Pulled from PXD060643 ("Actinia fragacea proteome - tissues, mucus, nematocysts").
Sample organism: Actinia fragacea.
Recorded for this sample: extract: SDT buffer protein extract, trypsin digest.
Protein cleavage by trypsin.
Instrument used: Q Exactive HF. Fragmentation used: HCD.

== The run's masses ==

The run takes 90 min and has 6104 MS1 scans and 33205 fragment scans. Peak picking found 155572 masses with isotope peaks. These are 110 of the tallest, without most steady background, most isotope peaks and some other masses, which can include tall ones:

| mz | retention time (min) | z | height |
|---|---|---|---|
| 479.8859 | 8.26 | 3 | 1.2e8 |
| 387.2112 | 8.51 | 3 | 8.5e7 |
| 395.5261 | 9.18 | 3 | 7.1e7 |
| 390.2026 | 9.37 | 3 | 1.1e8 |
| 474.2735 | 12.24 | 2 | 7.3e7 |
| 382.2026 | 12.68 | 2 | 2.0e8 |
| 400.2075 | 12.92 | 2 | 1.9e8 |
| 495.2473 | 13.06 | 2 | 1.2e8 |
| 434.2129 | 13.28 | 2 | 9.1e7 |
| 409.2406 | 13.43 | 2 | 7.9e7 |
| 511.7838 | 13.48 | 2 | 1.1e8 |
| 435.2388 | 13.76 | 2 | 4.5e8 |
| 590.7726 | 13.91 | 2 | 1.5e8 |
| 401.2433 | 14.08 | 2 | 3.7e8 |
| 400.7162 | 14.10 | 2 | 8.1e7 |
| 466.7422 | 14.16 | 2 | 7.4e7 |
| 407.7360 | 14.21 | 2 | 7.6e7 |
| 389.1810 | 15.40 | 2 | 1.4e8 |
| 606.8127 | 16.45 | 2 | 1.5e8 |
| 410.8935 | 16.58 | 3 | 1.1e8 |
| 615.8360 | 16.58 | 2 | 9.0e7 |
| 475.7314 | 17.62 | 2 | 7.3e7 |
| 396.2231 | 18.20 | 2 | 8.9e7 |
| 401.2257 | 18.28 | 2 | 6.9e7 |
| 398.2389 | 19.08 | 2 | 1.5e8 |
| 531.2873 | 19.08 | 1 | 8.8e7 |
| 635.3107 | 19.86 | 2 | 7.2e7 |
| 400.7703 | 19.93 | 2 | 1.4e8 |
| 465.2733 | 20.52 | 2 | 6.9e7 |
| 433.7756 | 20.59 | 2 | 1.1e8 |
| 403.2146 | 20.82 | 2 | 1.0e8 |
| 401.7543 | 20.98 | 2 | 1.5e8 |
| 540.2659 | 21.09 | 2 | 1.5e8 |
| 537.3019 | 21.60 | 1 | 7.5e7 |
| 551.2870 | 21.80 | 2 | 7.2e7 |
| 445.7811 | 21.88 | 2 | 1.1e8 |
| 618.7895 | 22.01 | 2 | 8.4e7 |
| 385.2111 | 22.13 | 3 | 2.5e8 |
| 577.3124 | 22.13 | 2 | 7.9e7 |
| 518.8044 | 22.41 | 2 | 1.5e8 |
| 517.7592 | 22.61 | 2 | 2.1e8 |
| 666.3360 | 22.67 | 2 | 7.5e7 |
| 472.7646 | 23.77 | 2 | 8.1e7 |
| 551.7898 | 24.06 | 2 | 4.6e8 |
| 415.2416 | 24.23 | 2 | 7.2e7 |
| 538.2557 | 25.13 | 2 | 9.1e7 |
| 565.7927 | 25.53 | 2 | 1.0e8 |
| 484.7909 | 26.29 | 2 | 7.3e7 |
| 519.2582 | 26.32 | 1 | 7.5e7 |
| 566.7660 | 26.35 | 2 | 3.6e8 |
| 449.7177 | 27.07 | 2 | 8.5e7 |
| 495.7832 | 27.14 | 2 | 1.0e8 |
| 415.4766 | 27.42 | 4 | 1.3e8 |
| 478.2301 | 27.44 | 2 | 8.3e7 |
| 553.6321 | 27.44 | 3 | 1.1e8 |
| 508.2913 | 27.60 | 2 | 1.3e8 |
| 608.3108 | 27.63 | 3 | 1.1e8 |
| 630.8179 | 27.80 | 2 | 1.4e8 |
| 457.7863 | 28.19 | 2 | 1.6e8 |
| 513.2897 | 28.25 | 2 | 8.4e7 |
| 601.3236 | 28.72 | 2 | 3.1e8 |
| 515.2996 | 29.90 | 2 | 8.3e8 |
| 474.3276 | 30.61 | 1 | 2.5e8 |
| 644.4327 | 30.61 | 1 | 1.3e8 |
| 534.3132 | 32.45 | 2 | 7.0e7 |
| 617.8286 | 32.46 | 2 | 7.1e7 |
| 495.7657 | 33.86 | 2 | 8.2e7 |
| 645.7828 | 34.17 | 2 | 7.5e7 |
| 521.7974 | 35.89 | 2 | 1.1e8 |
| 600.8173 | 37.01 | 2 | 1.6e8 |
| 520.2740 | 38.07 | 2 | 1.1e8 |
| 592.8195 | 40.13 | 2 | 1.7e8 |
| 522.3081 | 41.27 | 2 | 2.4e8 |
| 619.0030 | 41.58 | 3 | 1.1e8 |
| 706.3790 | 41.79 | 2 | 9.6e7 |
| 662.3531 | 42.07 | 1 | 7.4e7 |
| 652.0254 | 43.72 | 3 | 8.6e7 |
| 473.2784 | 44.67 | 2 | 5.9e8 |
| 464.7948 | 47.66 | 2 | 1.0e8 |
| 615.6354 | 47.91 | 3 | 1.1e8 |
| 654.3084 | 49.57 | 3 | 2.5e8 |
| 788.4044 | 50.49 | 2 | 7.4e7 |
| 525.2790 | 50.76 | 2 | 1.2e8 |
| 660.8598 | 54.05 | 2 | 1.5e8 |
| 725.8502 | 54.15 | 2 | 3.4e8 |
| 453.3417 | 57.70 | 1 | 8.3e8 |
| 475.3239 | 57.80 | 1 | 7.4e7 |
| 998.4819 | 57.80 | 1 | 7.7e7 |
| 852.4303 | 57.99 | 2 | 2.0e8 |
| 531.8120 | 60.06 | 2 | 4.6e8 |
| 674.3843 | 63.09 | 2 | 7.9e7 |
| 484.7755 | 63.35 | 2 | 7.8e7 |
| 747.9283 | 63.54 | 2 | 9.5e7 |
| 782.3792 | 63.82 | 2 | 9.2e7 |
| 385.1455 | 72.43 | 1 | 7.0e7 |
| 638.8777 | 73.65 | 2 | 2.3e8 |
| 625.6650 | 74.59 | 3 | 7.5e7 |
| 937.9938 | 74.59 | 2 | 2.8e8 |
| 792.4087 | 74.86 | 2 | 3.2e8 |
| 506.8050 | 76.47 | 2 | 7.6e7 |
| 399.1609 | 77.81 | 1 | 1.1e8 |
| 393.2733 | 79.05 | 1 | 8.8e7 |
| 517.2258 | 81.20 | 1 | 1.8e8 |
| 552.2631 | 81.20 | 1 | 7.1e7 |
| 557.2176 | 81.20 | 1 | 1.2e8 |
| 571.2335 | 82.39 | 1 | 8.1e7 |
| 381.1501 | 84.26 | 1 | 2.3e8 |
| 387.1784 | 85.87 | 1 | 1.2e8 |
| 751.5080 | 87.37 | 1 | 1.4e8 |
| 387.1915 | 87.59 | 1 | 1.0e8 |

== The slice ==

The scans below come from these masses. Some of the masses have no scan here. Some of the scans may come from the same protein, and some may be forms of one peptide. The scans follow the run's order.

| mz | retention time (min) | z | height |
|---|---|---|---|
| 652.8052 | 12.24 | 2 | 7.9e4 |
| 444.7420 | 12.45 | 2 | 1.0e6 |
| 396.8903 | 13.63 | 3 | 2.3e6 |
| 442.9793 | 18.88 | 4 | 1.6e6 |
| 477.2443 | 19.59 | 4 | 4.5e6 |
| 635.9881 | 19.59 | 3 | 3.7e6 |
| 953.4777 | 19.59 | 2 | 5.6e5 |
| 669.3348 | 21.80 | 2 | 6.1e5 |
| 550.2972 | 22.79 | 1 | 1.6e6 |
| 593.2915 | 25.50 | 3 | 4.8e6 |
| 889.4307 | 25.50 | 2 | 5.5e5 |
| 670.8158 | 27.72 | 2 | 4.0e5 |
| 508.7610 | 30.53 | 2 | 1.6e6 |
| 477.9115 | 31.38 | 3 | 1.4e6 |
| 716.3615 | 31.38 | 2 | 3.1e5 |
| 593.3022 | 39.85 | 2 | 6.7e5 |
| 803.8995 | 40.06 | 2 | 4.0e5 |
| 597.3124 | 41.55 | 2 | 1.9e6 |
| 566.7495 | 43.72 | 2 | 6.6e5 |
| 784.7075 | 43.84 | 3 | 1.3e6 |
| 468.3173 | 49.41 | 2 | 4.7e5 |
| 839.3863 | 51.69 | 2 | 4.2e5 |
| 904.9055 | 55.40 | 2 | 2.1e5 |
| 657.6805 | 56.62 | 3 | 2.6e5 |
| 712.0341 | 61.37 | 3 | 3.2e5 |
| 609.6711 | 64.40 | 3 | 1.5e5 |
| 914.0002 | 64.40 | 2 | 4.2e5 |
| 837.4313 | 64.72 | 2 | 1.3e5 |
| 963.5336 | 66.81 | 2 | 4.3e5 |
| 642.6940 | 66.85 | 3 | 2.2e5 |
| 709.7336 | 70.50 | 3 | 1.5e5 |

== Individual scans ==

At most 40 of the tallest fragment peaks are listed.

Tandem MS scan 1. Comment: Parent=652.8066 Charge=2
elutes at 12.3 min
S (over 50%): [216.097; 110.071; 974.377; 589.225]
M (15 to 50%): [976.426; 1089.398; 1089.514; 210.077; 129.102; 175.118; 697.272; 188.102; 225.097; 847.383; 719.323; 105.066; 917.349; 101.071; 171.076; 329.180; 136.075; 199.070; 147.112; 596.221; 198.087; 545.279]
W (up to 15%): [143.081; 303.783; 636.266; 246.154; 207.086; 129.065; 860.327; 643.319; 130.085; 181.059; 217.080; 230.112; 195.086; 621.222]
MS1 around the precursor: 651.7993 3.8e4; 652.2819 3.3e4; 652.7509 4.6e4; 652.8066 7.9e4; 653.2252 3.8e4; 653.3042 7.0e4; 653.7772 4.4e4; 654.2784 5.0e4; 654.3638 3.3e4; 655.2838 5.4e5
Suggested sequence: none found

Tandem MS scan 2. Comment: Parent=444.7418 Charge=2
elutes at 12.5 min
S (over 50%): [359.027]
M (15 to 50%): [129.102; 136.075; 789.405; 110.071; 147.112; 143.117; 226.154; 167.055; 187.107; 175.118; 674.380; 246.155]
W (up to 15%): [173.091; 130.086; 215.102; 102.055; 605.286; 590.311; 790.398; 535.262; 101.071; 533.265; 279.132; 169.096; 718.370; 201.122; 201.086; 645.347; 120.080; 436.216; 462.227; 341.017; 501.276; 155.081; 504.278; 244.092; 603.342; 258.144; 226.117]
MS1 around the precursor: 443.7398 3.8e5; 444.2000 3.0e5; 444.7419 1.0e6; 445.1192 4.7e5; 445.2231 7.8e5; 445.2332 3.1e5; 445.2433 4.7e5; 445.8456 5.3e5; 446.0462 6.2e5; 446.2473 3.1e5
Suggested sequence: VDATQNIK - probable
Fragment matches: {"101.071": "imm Q", "129.102": "y1-H2O", "130.086": "y1-NH3", "147.112": "y1", "187.107": "a2", "215.102": "b2", "258.144": "a3", "603.342": "y5", "674.380": "y6", "789.405": "y7"}

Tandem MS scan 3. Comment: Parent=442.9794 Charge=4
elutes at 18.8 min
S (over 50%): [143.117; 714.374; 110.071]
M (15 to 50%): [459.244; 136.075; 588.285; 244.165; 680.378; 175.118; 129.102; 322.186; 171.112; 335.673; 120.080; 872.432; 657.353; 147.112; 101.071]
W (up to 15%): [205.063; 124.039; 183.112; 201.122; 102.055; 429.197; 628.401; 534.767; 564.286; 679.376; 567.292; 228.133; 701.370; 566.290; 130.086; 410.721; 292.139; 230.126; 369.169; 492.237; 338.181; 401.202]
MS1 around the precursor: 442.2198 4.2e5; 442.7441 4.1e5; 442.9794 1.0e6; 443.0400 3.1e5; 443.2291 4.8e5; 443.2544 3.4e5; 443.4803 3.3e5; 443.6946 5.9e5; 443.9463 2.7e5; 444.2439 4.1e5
Suggested sequence: PGHHLQVQGNIEHFR - confident
Fragment matches: {"101.071": "imm Q", "102.055": "imm E", "110.071": "imm H", "120.080": "imm F", "175.118": "y1", "230.126": "y3^2", "292.139": "b3", "322.186": "y2", "335.673": "b6^2", "401.202": "a4", "429.197": "b4", "459.244": "y3", "492.237": "y8-NH3^2", "534.767": "b10^2", "588.285": "y4", "701.370": "y5", "872.432": "y7"}

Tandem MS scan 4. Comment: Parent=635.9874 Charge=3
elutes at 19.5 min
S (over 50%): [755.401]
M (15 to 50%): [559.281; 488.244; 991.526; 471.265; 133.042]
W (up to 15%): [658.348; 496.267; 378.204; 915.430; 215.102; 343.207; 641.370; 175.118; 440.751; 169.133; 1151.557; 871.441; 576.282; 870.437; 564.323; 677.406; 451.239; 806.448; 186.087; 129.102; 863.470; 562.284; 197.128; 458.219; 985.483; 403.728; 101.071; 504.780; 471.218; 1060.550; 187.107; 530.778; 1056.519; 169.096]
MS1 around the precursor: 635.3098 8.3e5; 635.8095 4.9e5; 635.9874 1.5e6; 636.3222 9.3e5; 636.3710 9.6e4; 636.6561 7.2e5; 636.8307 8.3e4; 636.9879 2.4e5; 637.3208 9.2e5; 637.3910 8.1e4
Suggested sequence: KGQHLLEGQC[Carbamidomethyl]PVAPSER - confident
Fragment matches: {"101.071": "imm Q", "133.042": "imm C(cam)", "169.096": "b2-NH3", "169.133": "internal-PV-CO", "175.118": "y1", "186.087": "internal-GQ", "197.128": "internal-PV", "378.204": "y7^2", "403.728": "b7^2", "451.239": "b4", "458.219": "y8^2", "471.218": "y4-NH3", "488.244": "y4", "496.267": "b9^2", "559.281": "y5", "564.323": "b5", "576.282": "b10^2", "658.348": "y6", "677.406": "b6", "755.401": "y7", "806.448": "b7", "863.470": "b8", "915.430": "y8", "991.526": "b9", "1151.557": "b10"}

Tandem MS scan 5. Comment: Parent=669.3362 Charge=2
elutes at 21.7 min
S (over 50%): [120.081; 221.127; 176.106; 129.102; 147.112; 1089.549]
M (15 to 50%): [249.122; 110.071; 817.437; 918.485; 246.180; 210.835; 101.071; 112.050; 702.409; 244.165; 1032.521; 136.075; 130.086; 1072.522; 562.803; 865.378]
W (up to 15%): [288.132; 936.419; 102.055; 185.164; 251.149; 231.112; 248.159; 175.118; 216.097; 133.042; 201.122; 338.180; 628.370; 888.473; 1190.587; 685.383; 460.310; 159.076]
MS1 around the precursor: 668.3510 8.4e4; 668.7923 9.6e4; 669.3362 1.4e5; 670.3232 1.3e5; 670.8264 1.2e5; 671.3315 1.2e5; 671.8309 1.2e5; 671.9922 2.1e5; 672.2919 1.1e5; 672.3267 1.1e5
Suggested sequence: FTGNTDQNTIVK - confident
Fragment matches: {"101.071": "imm Q", "120.081": "imm F", "129.102": "y1-H2O", "130.086": "y1-NH3", "147.112": "y1", "159.076": "internal-TG", "216.097": "internal-NT", "221.127": "a2", "231.112": "b2-H2O", "246.180": "y2", "249.122": "b2", "288.132": "b3-H2O", "460.310": "y4", "685.383": "y6-NH3", "702.409": "y6", "817.437": "y7", "918.485": "y8", "1032.521": "y9", "1072.522": "y10-NH3", "1089.549": "y10", "1190.587": "y11"}

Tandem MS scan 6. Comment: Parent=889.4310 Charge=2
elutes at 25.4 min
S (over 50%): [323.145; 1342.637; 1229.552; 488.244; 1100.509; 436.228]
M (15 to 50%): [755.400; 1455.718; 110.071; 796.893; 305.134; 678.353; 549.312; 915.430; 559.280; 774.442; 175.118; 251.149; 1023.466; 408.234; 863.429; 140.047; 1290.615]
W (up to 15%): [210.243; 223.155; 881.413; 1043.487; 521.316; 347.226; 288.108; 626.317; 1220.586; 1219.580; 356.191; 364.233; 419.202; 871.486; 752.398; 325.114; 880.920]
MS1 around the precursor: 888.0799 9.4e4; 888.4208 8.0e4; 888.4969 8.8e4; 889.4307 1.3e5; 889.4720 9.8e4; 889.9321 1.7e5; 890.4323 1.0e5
Compared with scan 4, this peptide measures about 128.09 Da lighter. Shared peaks include that scan's y1, y4, y5, y7 and y8. Moved by the same mass: scan 4's b4 to 323.145 (b3 here), b5 to 436.228 (b4 here), b6 to 549.312 (b5 here), b7 to 678.353 (b6 here), b9 to 863.429 (b8 here).
Suggested sequence: GQHLLEGQC[Carbamidomethyl]PVAPSER - confident
Fragment matches: {"110.071": "imm H", "175.118": "y1", "223.155": "internal-HL-CO", "251.149": "internal-HL", "305.134": "b3-H2O", "323.145": "b3", "364.233": "internal-HLL", "408.234": "a4", "419.202": "b4-NH3", "436.228": "b4", "488.244": "y4", "521.316": "a5", "549.312": "b5", "559.280": "y5", "678.353": "b6", "755.400": "y7", "796.893": "y14^2", "863.429": "b8", "880.920": "precursor-NH3^2", "915.430": "y8", "1023.466": "b9", "1043.487": "y9", "1100.509": "y10", "1219.580": "b11", "1220.586": "b11 M+1", "1229.552": "y11", "1290.615": "b12", "1342.637": "y12", "1455.718": "y13"}

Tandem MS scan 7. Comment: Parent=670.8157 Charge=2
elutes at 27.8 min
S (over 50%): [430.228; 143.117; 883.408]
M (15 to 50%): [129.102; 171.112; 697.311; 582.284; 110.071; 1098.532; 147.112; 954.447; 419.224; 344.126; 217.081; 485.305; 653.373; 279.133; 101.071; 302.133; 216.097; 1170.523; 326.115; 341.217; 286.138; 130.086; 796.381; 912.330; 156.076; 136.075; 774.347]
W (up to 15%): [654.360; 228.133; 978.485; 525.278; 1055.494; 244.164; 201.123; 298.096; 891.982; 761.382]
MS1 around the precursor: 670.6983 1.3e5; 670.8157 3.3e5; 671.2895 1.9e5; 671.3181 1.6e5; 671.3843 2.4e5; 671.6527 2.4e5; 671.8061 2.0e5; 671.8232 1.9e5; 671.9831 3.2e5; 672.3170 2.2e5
Suggested sequence: GLDTASVDYGQSK - confident
Fragment matches: {"101.071": "imm Q", "129.102": "y1-H2O", "130.086": "y1-NH3", "136.075": "imm Y", "143.117": "a2", "147.112": "y1", "171.112": "b2", "216.097": "internal-QS", "217.081": "internal-DT", "286.138": "b3", "302.133": "internal-SVD", "419.224": "y4", "582.284": "y5", "697.311": "y6", "796.381": "y7", "883.408": "y8", "954.447": "y9", "1055.494": "y10", "1170.523": "y11"}

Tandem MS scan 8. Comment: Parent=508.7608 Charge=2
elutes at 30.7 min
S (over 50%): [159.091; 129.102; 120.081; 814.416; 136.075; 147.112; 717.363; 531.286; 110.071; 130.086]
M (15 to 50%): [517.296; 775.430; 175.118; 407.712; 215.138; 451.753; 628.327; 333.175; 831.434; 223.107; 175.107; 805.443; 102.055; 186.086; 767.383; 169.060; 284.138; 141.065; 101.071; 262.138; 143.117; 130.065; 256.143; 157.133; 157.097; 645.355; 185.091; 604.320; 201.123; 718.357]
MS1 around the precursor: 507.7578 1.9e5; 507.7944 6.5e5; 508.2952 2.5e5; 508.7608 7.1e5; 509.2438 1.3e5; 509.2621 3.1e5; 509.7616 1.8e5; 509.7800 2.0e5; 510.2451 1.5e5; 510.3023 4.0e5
Suggested sequence: ANWQALADK - probable
Fragment matches: {"101.071": "imm Q", "129.102": "y1-H2O", "130.086": "y1-NH3", "147.112": "y1", "159.091": "imm W", "169.060": "b2-NH3", "186.086": "b2", "262.138": "y2", "333.175": "y3", "517.296": "y5", "628.327": "y6-NH3", "645.355": "y6", "831.434": "y7"}

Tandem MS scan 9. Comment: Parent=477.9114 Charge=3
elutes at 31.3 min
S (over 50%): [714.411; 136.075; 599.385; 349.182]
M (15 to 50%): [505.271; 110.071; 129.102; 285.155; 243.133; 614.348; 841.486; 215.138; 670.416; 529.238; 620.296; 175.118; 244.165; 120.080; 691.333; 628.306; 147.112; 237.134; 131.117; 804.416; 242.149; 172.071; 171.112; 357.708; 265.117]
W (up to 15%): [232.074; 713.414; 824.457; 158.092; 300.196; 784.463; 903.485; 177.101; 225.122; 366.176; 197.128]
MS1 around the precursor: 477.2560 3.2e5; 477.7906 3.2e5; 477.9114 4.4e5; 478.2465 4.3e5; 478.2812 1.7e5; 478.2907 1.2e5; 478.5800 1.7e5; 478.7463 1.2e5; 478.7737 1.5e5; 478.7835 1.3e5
Suggested sequence: YEVHVLADGVSSR - confident
Fragment matches: {"110.071": "imm H", "136.075": "imm Y", "158.092": "y1-NH3", "175.118": "y1", "265.117": "a2", "349.182": "y3", "366.176": "internal-EVH", "505.271": "y5", "529.238": "b4", "620.296": "y6", "628.306": "b5", "691.333": "y7", "804.416": "y8", "903.485": "y9"}

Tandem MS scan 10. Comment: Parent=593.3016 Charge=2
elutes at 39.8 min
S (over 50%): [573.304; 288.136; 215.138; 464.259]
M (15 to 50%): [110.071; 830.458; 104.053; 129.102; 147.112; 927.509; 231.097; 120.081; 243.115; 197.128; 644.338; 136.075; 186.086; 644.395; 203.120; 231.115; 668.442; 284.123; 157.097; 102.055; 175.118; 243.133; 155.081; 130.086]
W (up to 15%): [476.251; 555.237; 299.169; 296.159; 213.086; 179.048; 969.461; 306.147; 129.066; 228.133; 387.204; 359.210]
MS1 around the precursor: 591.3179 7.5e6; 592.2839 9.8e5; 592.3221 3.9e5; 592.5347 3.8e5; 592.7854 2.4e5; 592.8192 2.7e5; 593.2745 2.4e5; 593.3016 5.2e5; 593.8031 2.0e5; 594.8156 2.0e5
Suggested sequence: EEPGEGVDLLK - probable
Fragment matches: {"102.055": "a1", "129.102": "y1-H2O", "130.086": "y1-NH3", "147.112": "y1", "231.097": "a2", "284.123": "internal-EPG", "464.259": "y9^2", "555.237": "internal-PGEGVD", "644.395": "y6", "830.458": "y8", "927.509": "y9"}

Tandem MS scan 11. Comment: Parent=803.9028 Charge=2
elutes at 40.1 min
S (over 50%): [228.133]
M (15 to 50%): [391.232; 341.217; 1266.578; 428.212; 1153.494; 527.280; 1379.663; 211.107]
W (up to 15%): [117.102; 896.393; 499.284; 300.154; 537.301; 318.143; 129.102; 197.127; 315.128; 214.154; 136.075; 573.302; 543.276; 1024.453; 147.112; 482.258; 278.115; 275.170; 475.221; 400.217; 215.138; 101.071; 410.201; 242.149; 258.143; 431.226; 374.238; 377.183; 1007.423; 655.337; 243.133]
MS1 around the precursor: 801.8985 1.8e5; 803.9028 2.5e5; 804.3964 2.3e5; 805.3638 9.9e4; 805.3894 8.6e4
Suggested sequence: VQILEQDEDYVQK - confident
Fragment matches: {"101.071": "imm Q", "129.102": "y1-H2O", "136.075": "imm Y", "147.112": "y1", "211.107": "b2-NH3", "214.154": "internal-QI-CO", "215.138": "internal-LE-CO", "228.133": "b2", "242.149": "internal-QI", "243.133": "internal-LE", "258.143": "y2-NH3", "275.170": "y2", "341.217": "b3", "374.238": "y3", "537.301": "y4", "896.393": "y7", "1007.423": "y8-NH3", "1024.453": "y8", "1153.494": "y9", "1266.578": "y10", "1379.663": "y11"}

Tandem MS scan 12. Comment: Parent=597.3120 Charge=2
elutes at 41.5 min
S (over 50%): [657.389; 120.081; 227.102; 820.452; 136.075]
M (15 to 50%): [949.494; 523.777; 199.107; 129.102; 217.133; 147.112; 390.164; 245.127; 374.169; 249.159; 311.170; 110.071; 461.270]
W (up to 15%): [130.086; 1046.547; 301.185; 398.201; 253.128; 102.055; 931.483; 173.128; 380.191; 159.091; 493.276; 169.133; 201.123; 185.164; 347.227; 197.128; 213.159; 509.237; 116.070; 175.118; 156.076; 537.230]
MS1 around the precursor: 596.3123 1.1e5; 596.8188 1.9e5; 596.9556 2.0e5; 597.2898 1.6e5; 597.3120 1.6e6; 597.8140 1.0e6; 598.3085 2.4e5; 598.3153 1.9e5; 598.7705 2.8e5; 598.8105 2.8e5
Suggested sequence: FPEYPVNSIK - confident
Fragment matches: {"102.055": "imm E", "120.081": "imm F", "129.102": "y1-H2O", "130.086": "y1-NH3", "136.075": "imm Y", "147.112": "y1", "169.133": "internal-PV-CO", "173.128": "internal-SI-CO", "197.128": "internal-PV", "199.107": "internal-PE-CO", "201.123": "internal-SI", "217.133": "a2", "227.102": "internal-PE", "245.127": "b2", "311.170": "internal-PVN", "347.227": "y3", "374.169": "b3", "390.164": "internal-PEY", "398.201": "internal-PVNS", "461.270": "y4", "509.237": "a4", "523.777": "y9^2", "537.230": "b4", "657.389": "y6", "820.452": "y7", "931.483": "y8-H2O", "949.494": "y8", "1046.547": "y9"}

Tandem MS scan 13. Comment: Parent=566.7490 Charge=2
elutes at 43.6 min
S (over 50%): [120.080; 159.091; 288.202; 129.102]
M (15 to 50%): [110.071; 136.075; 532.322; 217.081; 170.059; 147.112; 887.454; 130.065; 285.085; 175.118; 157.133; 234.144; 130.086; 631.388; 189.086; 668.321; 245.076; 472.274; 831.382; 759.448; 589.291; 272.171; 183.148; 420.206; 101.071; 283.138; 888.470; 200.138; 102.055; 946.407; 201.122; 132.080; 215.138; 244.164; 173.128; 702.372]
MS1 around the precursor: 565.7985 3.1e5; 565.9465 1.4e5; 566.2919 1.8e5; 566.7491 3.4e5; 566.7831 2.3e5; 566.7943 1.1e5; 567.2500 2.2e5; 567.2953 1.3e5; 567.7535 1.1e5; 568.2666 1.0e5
Suggested sequence: WDYTFGESK - confident
Fragment matches: {"102.055": "imm E", "120.080": "imm F", "129.102": "y1-H2O", "130.086": "y1-NH3", "136.075": "imm Y", "147.112": "y1", "159.091": "imm W", "234.144": "y2", "420.206": "y4", "668.321": "y6", "831.382": "y7", "946.407": "y8"}

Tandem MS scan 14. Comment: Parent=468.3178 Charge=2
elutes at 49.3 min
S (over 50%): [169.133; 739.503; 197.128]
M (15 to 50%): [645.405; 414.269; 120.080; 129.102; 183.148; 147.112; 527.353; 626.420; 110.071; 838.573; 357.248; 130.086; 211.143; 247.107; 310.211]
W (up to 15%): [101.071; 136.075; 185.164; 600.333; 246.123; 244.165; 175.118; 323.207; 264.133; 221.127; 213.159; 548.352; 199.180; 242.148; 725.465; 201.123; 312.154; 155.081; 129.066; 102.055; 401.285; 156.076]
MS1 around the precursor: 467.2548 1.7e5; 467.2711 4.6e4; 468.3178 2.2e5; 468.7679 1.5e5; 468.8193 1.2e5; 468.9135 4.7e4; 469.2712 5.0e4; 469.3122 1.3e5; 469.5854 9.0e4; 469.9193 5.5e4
Suggested sequence: PVIVLGPLK - confident
Fragment matches: {"129.102": "y1-H2O", "130.086": "y1-NH3", "147.112": "y1", "155.081": "internal-GP", "169.133": "a2", "183.148": "internal-PL-CO", "185.164": "internal-VI-CO", "197.128": "b2", "211.143": "internal-PL", "213.159": "internal-VI", "310.211": "b3", "357.248": "y3", "414.269": "y4", "527.353": "y5", "626.420": "y6", "739.503": "y7", "838.573": "y8"}

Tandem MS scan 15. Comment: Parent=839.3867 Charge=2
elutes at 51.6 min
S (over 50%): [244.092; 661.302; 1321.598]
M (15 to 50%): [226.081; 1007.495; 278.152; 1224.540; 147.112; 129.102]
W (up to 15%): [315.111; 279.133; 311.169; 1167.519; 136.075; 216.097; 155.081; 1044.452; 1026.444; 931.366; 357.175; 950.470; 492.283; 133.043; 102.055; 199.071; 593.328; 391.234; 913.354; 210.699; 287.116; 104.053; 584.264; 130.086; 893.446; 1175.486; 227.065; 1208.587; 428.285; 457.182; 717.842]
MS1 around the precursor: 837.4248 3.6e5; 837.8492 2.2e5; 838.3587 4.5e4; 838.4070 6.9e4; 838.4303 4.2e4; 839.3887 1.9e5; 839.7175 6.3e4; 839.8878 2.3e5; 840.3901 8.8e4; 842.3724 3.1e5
Suggested sequence: ENIPGC[Carbamidomethyl]GGGGWTTIMK - confident
Fragment matches: {"102.055": "a1", "104.053": "imm M", "129.102": "y1-H2O", "130.086": "y1-NH3", "133.043": "imm C(cam)", "147.112": "y1", "155.081": "internal-PG", "216.097": "a2", "226.081": "b2-H2O", "227.065": "b2-NH3", "244.092": "b2", "278.152": "y2", "315.111": "internal-PGC[Carbamidomethyl]", "357.175": "b3", "391.234": "y3", "492.283": "y4", "584.264": "y11^2", "593.328": "y5", "661.302": "y13^2", "717.842": "y14^2", "893.446": "y8", "950.470": "y9", "1007.495": "y10", "1167.519": "y11", "1224.540": "y12", "1321.598": "y13"}

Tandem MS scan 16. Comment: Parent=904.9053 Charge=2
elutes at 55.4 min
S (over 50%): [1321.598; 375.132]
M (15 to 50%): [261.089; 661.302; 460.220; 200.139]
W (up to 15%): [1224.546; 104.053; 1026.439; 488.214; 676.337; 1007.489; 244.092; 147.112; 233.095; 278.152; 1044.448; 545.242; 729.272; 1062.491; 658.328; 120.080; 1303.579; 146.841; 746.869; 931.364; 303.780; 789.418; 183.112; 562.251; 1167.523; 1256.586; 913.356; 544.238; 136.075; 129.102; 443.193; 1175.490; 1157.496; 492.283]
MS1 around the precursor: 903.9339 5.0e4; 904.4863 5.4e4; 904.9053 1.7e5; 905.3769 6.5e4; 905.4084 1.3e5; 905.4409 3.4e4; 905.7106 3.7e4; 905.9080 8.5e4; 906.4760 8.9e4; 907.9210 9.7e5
Against scan 15, the neutral mass is about 131.04 Da heavier. Shared peaks include that scan's y1, y2, y4, y10, y11, y12, y13 and y13^2. Shifted by that mass: that scan's b2 to 375.132 (b3 here), b3 to 488.214 (b4 here).
Suggested sequence: MENIPGC[Carbamidomethyl]GGGGWTTIMK - confident
Fragment matches: {"104.053": "imm M", "129.102": "y1-H2O", "147.112": "y1", "233.095": "a2", "244.092": "internal-EN", "261.089": "b2", "278.152": "y2", "375.132": "b3", "460.220": "a4", "488.214": "b4", "492.283": "y4", "661.302": "y13^2", "1007.489": "y10", "1167.523": "y11", "1224.546": "y12", "1303.579": "y13-H2O", "1321.598": "y13"}

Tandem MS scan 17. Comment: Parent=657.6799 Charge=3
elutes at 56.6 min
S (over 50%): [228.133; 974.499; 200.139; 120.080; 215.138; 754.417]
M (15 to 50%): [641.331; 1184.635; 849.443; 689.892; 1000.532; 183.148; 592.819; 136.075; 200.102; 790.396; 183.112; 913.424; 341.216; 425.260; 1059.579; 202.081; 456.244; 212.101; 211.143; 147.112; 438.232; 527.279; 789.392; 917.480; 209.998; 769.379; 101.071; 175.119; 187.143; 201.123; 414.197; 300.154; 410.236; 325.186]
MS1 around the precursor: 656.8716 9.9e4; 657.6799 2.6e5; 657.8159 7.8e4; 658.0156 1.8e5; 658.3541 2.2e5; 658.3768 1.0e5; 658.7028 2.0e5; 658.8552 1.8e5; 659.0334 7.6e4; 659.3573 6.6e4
Suggested sequence: QVLSQGSSPLGYLTDHIR - confident
Fragment matches: {"101.071": "a1", "136.075": "imm Y", "175.119": "y1", "183.112": "internal-LS-H2O", "183.148": "internal-PL-CO", "187.143": "internal-LT-CO", "200.139": "a2", "201.123": "internal-LS", "211.143": "internal-PL", "215.138": "internal-LT", "228.133": "b2", "341.216": "b3", "410.236": "b4-H2O", "425.260": "y3", "592.819": "y10^2", "641.331": "y5", "754.417": "y6", "769.379": "b8-H2O", "917.480": "y7", "974.499": "y8", "1184.635": "y10"}

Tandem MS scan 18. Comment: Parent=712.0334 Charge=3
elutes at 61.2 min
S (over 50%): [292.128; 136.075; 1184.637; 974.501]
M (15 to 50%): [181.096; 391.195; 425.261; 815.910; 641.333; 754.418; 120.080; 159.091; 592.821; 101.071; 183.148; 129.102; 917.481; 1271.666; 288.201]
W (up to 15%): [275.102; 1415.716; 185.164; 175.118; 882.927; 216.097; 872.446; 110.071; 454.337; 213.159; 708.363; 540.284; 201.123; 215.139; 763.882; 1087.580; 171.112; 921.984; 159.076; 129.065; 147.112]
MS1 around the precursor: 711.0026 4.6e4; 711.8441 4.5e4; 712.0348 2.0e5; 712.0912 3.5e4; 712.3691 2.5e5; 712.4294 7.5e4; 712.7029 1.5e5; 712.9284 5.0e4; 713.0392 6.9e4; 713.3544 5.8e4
Relative to scan 17, the neutral mass is about 163.06 Da heavier. Shared peaks include that scan's y1, y3, y5, y6, y7, y8, y10 and y10^2. Moved by the same mass: scan 17's b2 to 391.195 (b3 here).
Suggested sequence: YQVLSQGSSPLGYLTDHIR - confident
Fragment matches: {"101.071": "imm Q", "110.071": "imm H", "136.075": "imm Y", "171.112": "internal-LG", "175.118": "y1", "185.164": "internal-VL-CO", "201.123": "internal-LS", "213.159": "internal-VL", "215.139": "internal-LT", "216.097": "internal-SQ", "275.102": "b2-NH3", "288.201": "y2", "292.128": "b2", "391.195": "b3", "425.261": "y3", "540.284": "y4", "592.821": "y10^2", "641.333": "y5", "708.363": "y13^2", "754.418": "y6", "763.882": "y14-NH3^2", "815.910": "y15^2", "872.446": "y16^2", "917.481": "y7", "921.984": "y17^2", "974.501": "y8", "1087.580": "y9", "1184.637": "y10", "1271.666": "y11", "1415.716": "y13"}

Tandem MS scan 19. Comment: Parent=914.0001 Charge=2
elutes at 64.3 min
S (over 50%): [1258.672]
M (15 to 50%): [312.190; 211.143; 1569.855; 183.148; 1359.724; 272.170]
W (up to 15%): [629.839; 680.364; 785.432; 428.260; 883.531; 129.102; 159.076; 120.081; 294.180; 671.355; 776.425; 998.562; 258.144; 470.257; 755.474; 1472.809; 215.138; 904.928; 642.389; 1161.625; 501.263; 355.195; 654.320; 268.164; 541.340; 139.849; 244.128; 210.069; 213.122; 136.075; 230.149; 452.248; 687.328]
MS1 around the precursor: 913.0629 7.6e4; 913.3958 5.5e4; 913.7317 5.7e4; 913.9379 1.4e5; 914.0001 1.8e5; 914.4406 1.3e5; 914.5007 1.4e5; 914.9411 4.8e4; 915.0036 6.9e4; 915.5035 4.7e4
Suggested sequence: SAVPLTPYDQLTIGVPR - confident
Fragment matches: {"136.075": "imm Y", "159.076": "b2", "183.148": "internal-PL-CO", "211.143": "internal-PL", "215.138": "internal-LT", "230.149": "a3", "258.144": "b3", "268.164": "internal-AVP", "272.170": "y2", "294.180": "internal-PLT-H2O", "312.190": "internal-PLT", "355.195": "b4", "428.260": "y4", "541.340": "y5", "629.839": "y11^2", "642.389": "y6", "671.355": "y12-H2O^2", "680.364": "y12^2", "687.328": "internal-PLTPYD", "755.474": "y7", "776.425": "y14-H2O^2", "785.432": "y14^2", "883.531": "y8", "998.562": "y9", "1161.625": "y10", "1258.672": "y11", "1359.724": "y12", "1472.809": "y13", "1569.855": "y14"}

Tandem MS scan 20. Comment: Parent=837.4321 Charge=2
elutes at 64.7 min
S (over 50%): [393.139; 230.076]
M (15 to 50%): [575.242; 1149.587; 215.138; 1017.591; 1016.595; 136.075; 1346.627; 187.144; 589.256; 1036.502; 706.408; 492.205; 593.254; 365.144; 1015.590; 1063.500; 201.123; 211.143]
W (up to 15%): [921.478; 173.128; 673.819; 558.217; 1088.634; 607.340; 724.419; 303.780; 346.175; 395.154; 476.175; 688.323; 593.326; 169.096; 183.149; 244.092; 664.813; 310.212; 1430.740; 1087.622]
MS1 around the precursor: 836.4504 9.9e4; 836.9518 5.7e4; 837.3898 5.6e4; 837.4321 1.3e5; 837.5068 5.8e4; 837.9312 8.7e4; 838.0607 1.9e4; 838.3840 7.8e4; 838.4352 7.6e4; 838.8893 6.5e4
Suggested sequence: QDPAILDGGDVLFTGR - probable
Fragment matches: {"244.092": "b2", "395.154": "b4-NH3", "921.478": "y9", "1036.502": "y10", "1063.500": "b11-H2O", "1149.587": "y11"}

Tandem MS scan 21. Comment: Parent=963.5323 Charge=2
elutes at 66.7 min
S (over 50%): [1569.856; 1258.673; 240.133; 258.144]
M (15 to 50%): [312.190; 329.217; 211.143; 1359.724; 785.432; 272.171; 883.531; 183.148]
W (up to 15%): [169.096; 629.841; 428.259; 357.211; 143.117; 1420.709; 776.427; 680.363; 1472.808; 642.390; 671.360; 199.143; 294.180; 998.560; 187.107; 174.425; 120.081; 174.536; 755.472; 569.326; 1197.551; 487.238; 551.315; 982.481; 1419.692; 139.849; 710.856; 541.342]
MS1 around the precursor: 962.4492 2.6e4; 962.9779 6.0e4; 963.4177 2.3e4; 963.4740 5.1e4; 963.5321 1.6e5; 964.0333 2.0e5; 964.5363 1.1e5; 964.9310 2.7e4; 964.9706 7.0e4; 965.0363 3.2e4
Relative to scan 19, this peptide measures about 99.06 Da heavier. The peaks in common include that scan's y9, y11, y11^2, y12, y12^2, y13, y14 and y14^2. Moved by the same mass: scan 19's b2 to 258.144 (b3 here), b3 to 357.211 (b4 here).
Suggested sequence: VSAVPLTPYDQLTIGVPR - confident
Fragment matches: {"169.096": "b2-H2O", "183.148": "internal-PL-CO", "187.107": "b2", "211.143": "internal-PL", "240.133": "b3-H2O", "258.144": "b3", "272.171": "y2", "294.180": "internal-PLT-H2O", "312.190": "internal-PLT", "329.217": "a4", "357.211": "b4", "428.259": "y4", "541.342": "y5", "629.841": "y11^2", "642.390": "y6", "671.360": "y12-H2O^2", "680.363": "y12^2", "755.472": "y7", "776.427": "y14-H2O^2", "785.432": "y14^2", "883.531": "y8", "998.560": "y9", "1258.673": "y11", "1359.724": "y12", "1472.808": "y13", "1569.856": "y14"}

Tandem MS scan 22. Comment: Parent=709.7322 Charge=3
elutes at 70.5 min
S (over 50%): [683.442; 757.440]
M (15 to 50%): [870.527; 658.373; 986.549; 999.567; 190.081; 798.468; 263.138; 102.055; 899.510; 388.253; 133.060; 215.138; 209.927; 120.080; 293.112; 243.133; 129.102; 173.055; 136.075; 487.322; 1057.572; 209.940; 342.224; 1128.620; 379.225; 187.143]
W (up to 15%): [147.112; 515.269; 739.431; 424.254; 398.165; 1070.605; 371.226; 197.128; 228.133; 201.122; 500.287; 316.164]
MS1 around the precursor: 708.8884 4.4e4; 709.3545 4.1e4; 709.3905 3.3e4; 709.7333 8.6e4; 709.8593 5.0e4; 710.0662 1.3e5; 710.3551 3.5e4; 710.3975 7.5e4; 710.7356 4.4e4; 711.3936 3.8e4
Suggested sequence: KDLSTIVLEAASTDPVVQLK - confident
Fragment matches: {"102.055": "imm E", "129.102": "y1-H2O", "147.112": "y1", "187.143": "internal-TI-CO", "197.128": "internal-PV", "201.122": "internal-LS", "215.138": "internal-TI", "228.133": "internal-VQ", "243.133": "internal-LE", "342.224": "y6^2", "371.226": "y3-NH3", "379.225": "b7^2", "388.253": "y3", "424.254": "internal-PVVQ", "487.322": "y4", "500.287": "b9^2", "658.373": "b6", "683.442": "y6", "739.431": "b7-H2O", "757.440": "b7", "798.468": "y7", "870.527": "b8", "899.510": "y8", "986.549": "y9", "999.567": "b9", "1070.605": "b10", "1128.620": "y11"}

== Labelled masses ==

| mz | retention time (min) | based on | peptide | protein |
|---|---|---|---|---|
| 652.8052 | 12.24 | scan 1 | unknown | - |
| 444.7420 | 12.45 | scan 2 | VDATQNIK | Glucose-6-phosphate 1-dehydrogenase (A0A6P8HAY2) |
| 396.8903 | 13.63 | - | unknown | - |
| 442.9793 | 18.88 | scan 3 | PGHHLQVQGNIEHFR | Uncharacterized protein LOC116296574 isoform X1 (A0A6P8HYU6) |
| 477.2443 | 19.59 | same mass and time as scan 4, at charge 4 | KGQHLLEGQC[Carbamidomethyl]PVAPSER | Trefoil factor 2-like (A0A6P8IY78) |
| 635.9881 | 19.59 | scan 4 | KGQHLLEGQC[Carbamidomethyl]PVAPSER | Trefoil factor 2-like (A0A6P8IY78) |
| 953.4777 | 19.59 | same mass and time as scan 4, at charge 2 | KGQHLLEGQC[Carbamidomethyl]PVAPSER | Trefoil factor 2-like (A0A6P8IY78) |
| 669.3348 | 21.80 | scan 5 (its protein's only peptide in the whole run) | FTGNTDQNTIVK | Uncharacterized protein LOC116286842 (A0A6P8GYK1) (rests on one peptide) |
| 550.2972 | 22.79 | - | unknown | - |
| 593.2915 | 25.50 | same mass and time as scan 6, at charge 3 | GQHLLEGQC[Carbamidomethyl]PVAPSER | Trefoil factor 2-like (A0A6P8IY78) |
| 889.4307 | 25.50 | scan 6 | GQHLLEGQC[Carbamidomethyl]PVAPSER | Trefoil factor 2-like (A0A6P8IY78) |
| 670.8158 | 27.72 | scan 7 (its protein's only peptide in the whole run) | GLDTASVDYGQSK | Uncharacterized protein LOC116301395 (A0A6P8IID8) (rests on one peptide) |
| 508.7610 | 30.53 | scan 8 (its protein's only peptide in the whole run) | ANWQALADK | Phosphodiesterase (A0A6P8J9A4) (rests on one peptide) |
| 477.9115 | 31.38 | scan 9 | YEVHVLADGVSSR | Isochorismatase domain-containing protein 1-like (A0A6P8I4K3) |
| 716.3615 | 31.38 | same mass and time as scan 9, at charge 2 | YEVHVLADGVSSR | Isochorismatase domain-containing protein 1-like (A0A6P8I4K3) |
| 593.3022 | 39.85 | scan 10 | EEPGEGVDLLK | N(G),N(G)-dimethylarginine dimethylaminohydrolase 1-like (A0A6P8I8P1) |
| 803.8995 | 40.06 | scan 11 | VQILEQDEDYVQK | Nucleobindin-2-like (A0A6P8IEY0) |
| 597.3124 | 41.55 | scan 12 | FPEYPVNSIK | N(G),N(G)-dimethylarginine dimethylaminohydrolase 1-like (A0A6P8I8P1) |
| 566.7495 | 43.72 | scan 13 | WDYTFGESK | Actin-related protein 2 (A0A6P8HB76) |
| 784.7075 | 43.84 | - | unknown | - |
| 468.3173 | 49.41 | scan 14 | PVIVLGPLK | Disks large homolog 1-like isoform X1 (A0A6P8HAY6) |
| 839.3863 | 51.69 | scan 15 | ENIPGC[Carbamidomethyl]GGGGWTTIMK | Uncharacterized skeletal organic matrix protein 5-like (A0A6P8HAA5) |
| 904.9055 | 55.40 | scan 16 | MENIPGC[Carbamidomethyl]GGGGWTTIMK | Uncharacterized skeletal organic matrix protein 5-like (A0A6P8HAA5) |
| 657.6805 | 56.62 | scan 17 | QVLSQGSSPLGYLTDHIR | Uncharacterized protein LOC116296574 isoform X1 (A0A6P8HYU6) |
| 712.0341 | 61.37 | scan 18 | YQVLSQGSSPLGYLTDHIR | Uncharacterized protein LOC116296574 isoform X1 (A0A6P8HYU6) |
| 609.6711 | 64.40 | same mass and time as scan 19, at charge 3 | SAVPLTPYDQLTIGVPR | NAD(P) transhydrogenase, mitochondrial (A0A6P8IV90) |
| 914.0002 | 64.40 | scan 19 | SAVPLTPYDQLTIGVPR | NAD(P) transhydrogenase, mitochondrial (A0A6P8IV90) |
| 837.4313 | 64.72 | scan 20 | QDPAILDGGDVLFTGR | N(G),N(G)-dimethylarginine dimethylaminohydrolase 1-like (A0A6P8I8P1) |
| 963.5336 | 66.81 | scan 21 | VSAVPLTPYDQLTIGVPR | NAD(P) transhydrogenase, mitochondrial (A0A6P8IV90) |
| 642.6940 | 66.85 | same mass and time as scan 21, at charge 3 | VSAVPLTPYDQLTIGVPR | NAD(P) transhydrogenase, mitochondrial (A0A6P8IV90) |
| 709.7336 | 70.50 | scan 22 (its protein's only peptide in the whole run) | KDLSTIVLEAASTDPVVQLK | Importin subunit alpha (A0A6P8H922) (rests on one peptide) |

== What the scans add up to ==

- Scans 3, 17 and 18: 3 peptides of Uncharacterized protein LOC116296574 isoform X1 (LOC116296574, A0A6P8HYU6, Actinia tenebrosa). These scans cover residues 581-595 and 732-750 of its 799 residues.
- Scans 4 and 6: 2 peptides of Trefoil factor 2-like (LOC116305200, A0A6P8IY78, Actinia tenebrosa). These scans cover residues 74-90 of its 171 residues.
- Scans 10, 12 and 20: 3 peptides of N(G),N(G)-dimethylarginine dimethylaminohydrolase 1-like (LOC116297031, A0A6P8I8P1, Actinia tenebrosa). These scans cover residues 27-37, 114-129 and 151-160 of its 267 residues.
- Scans 15 and 16: 2 peptides of Uncharacterized skeletal organic matrix protein 5-like (LOC116287123, A0A6P8HAA5, Actinia tenebrosa). These scans cover residues 144-160 of its 221 residues.
- Scans 19 and 21: 2 peptides of NAD(P) transhydrogenase, mitochondrial (LOC116305171, A0A6P8IV90, Actinia tenebrosa). These scans cover residues 67-84 of its 1091 residues.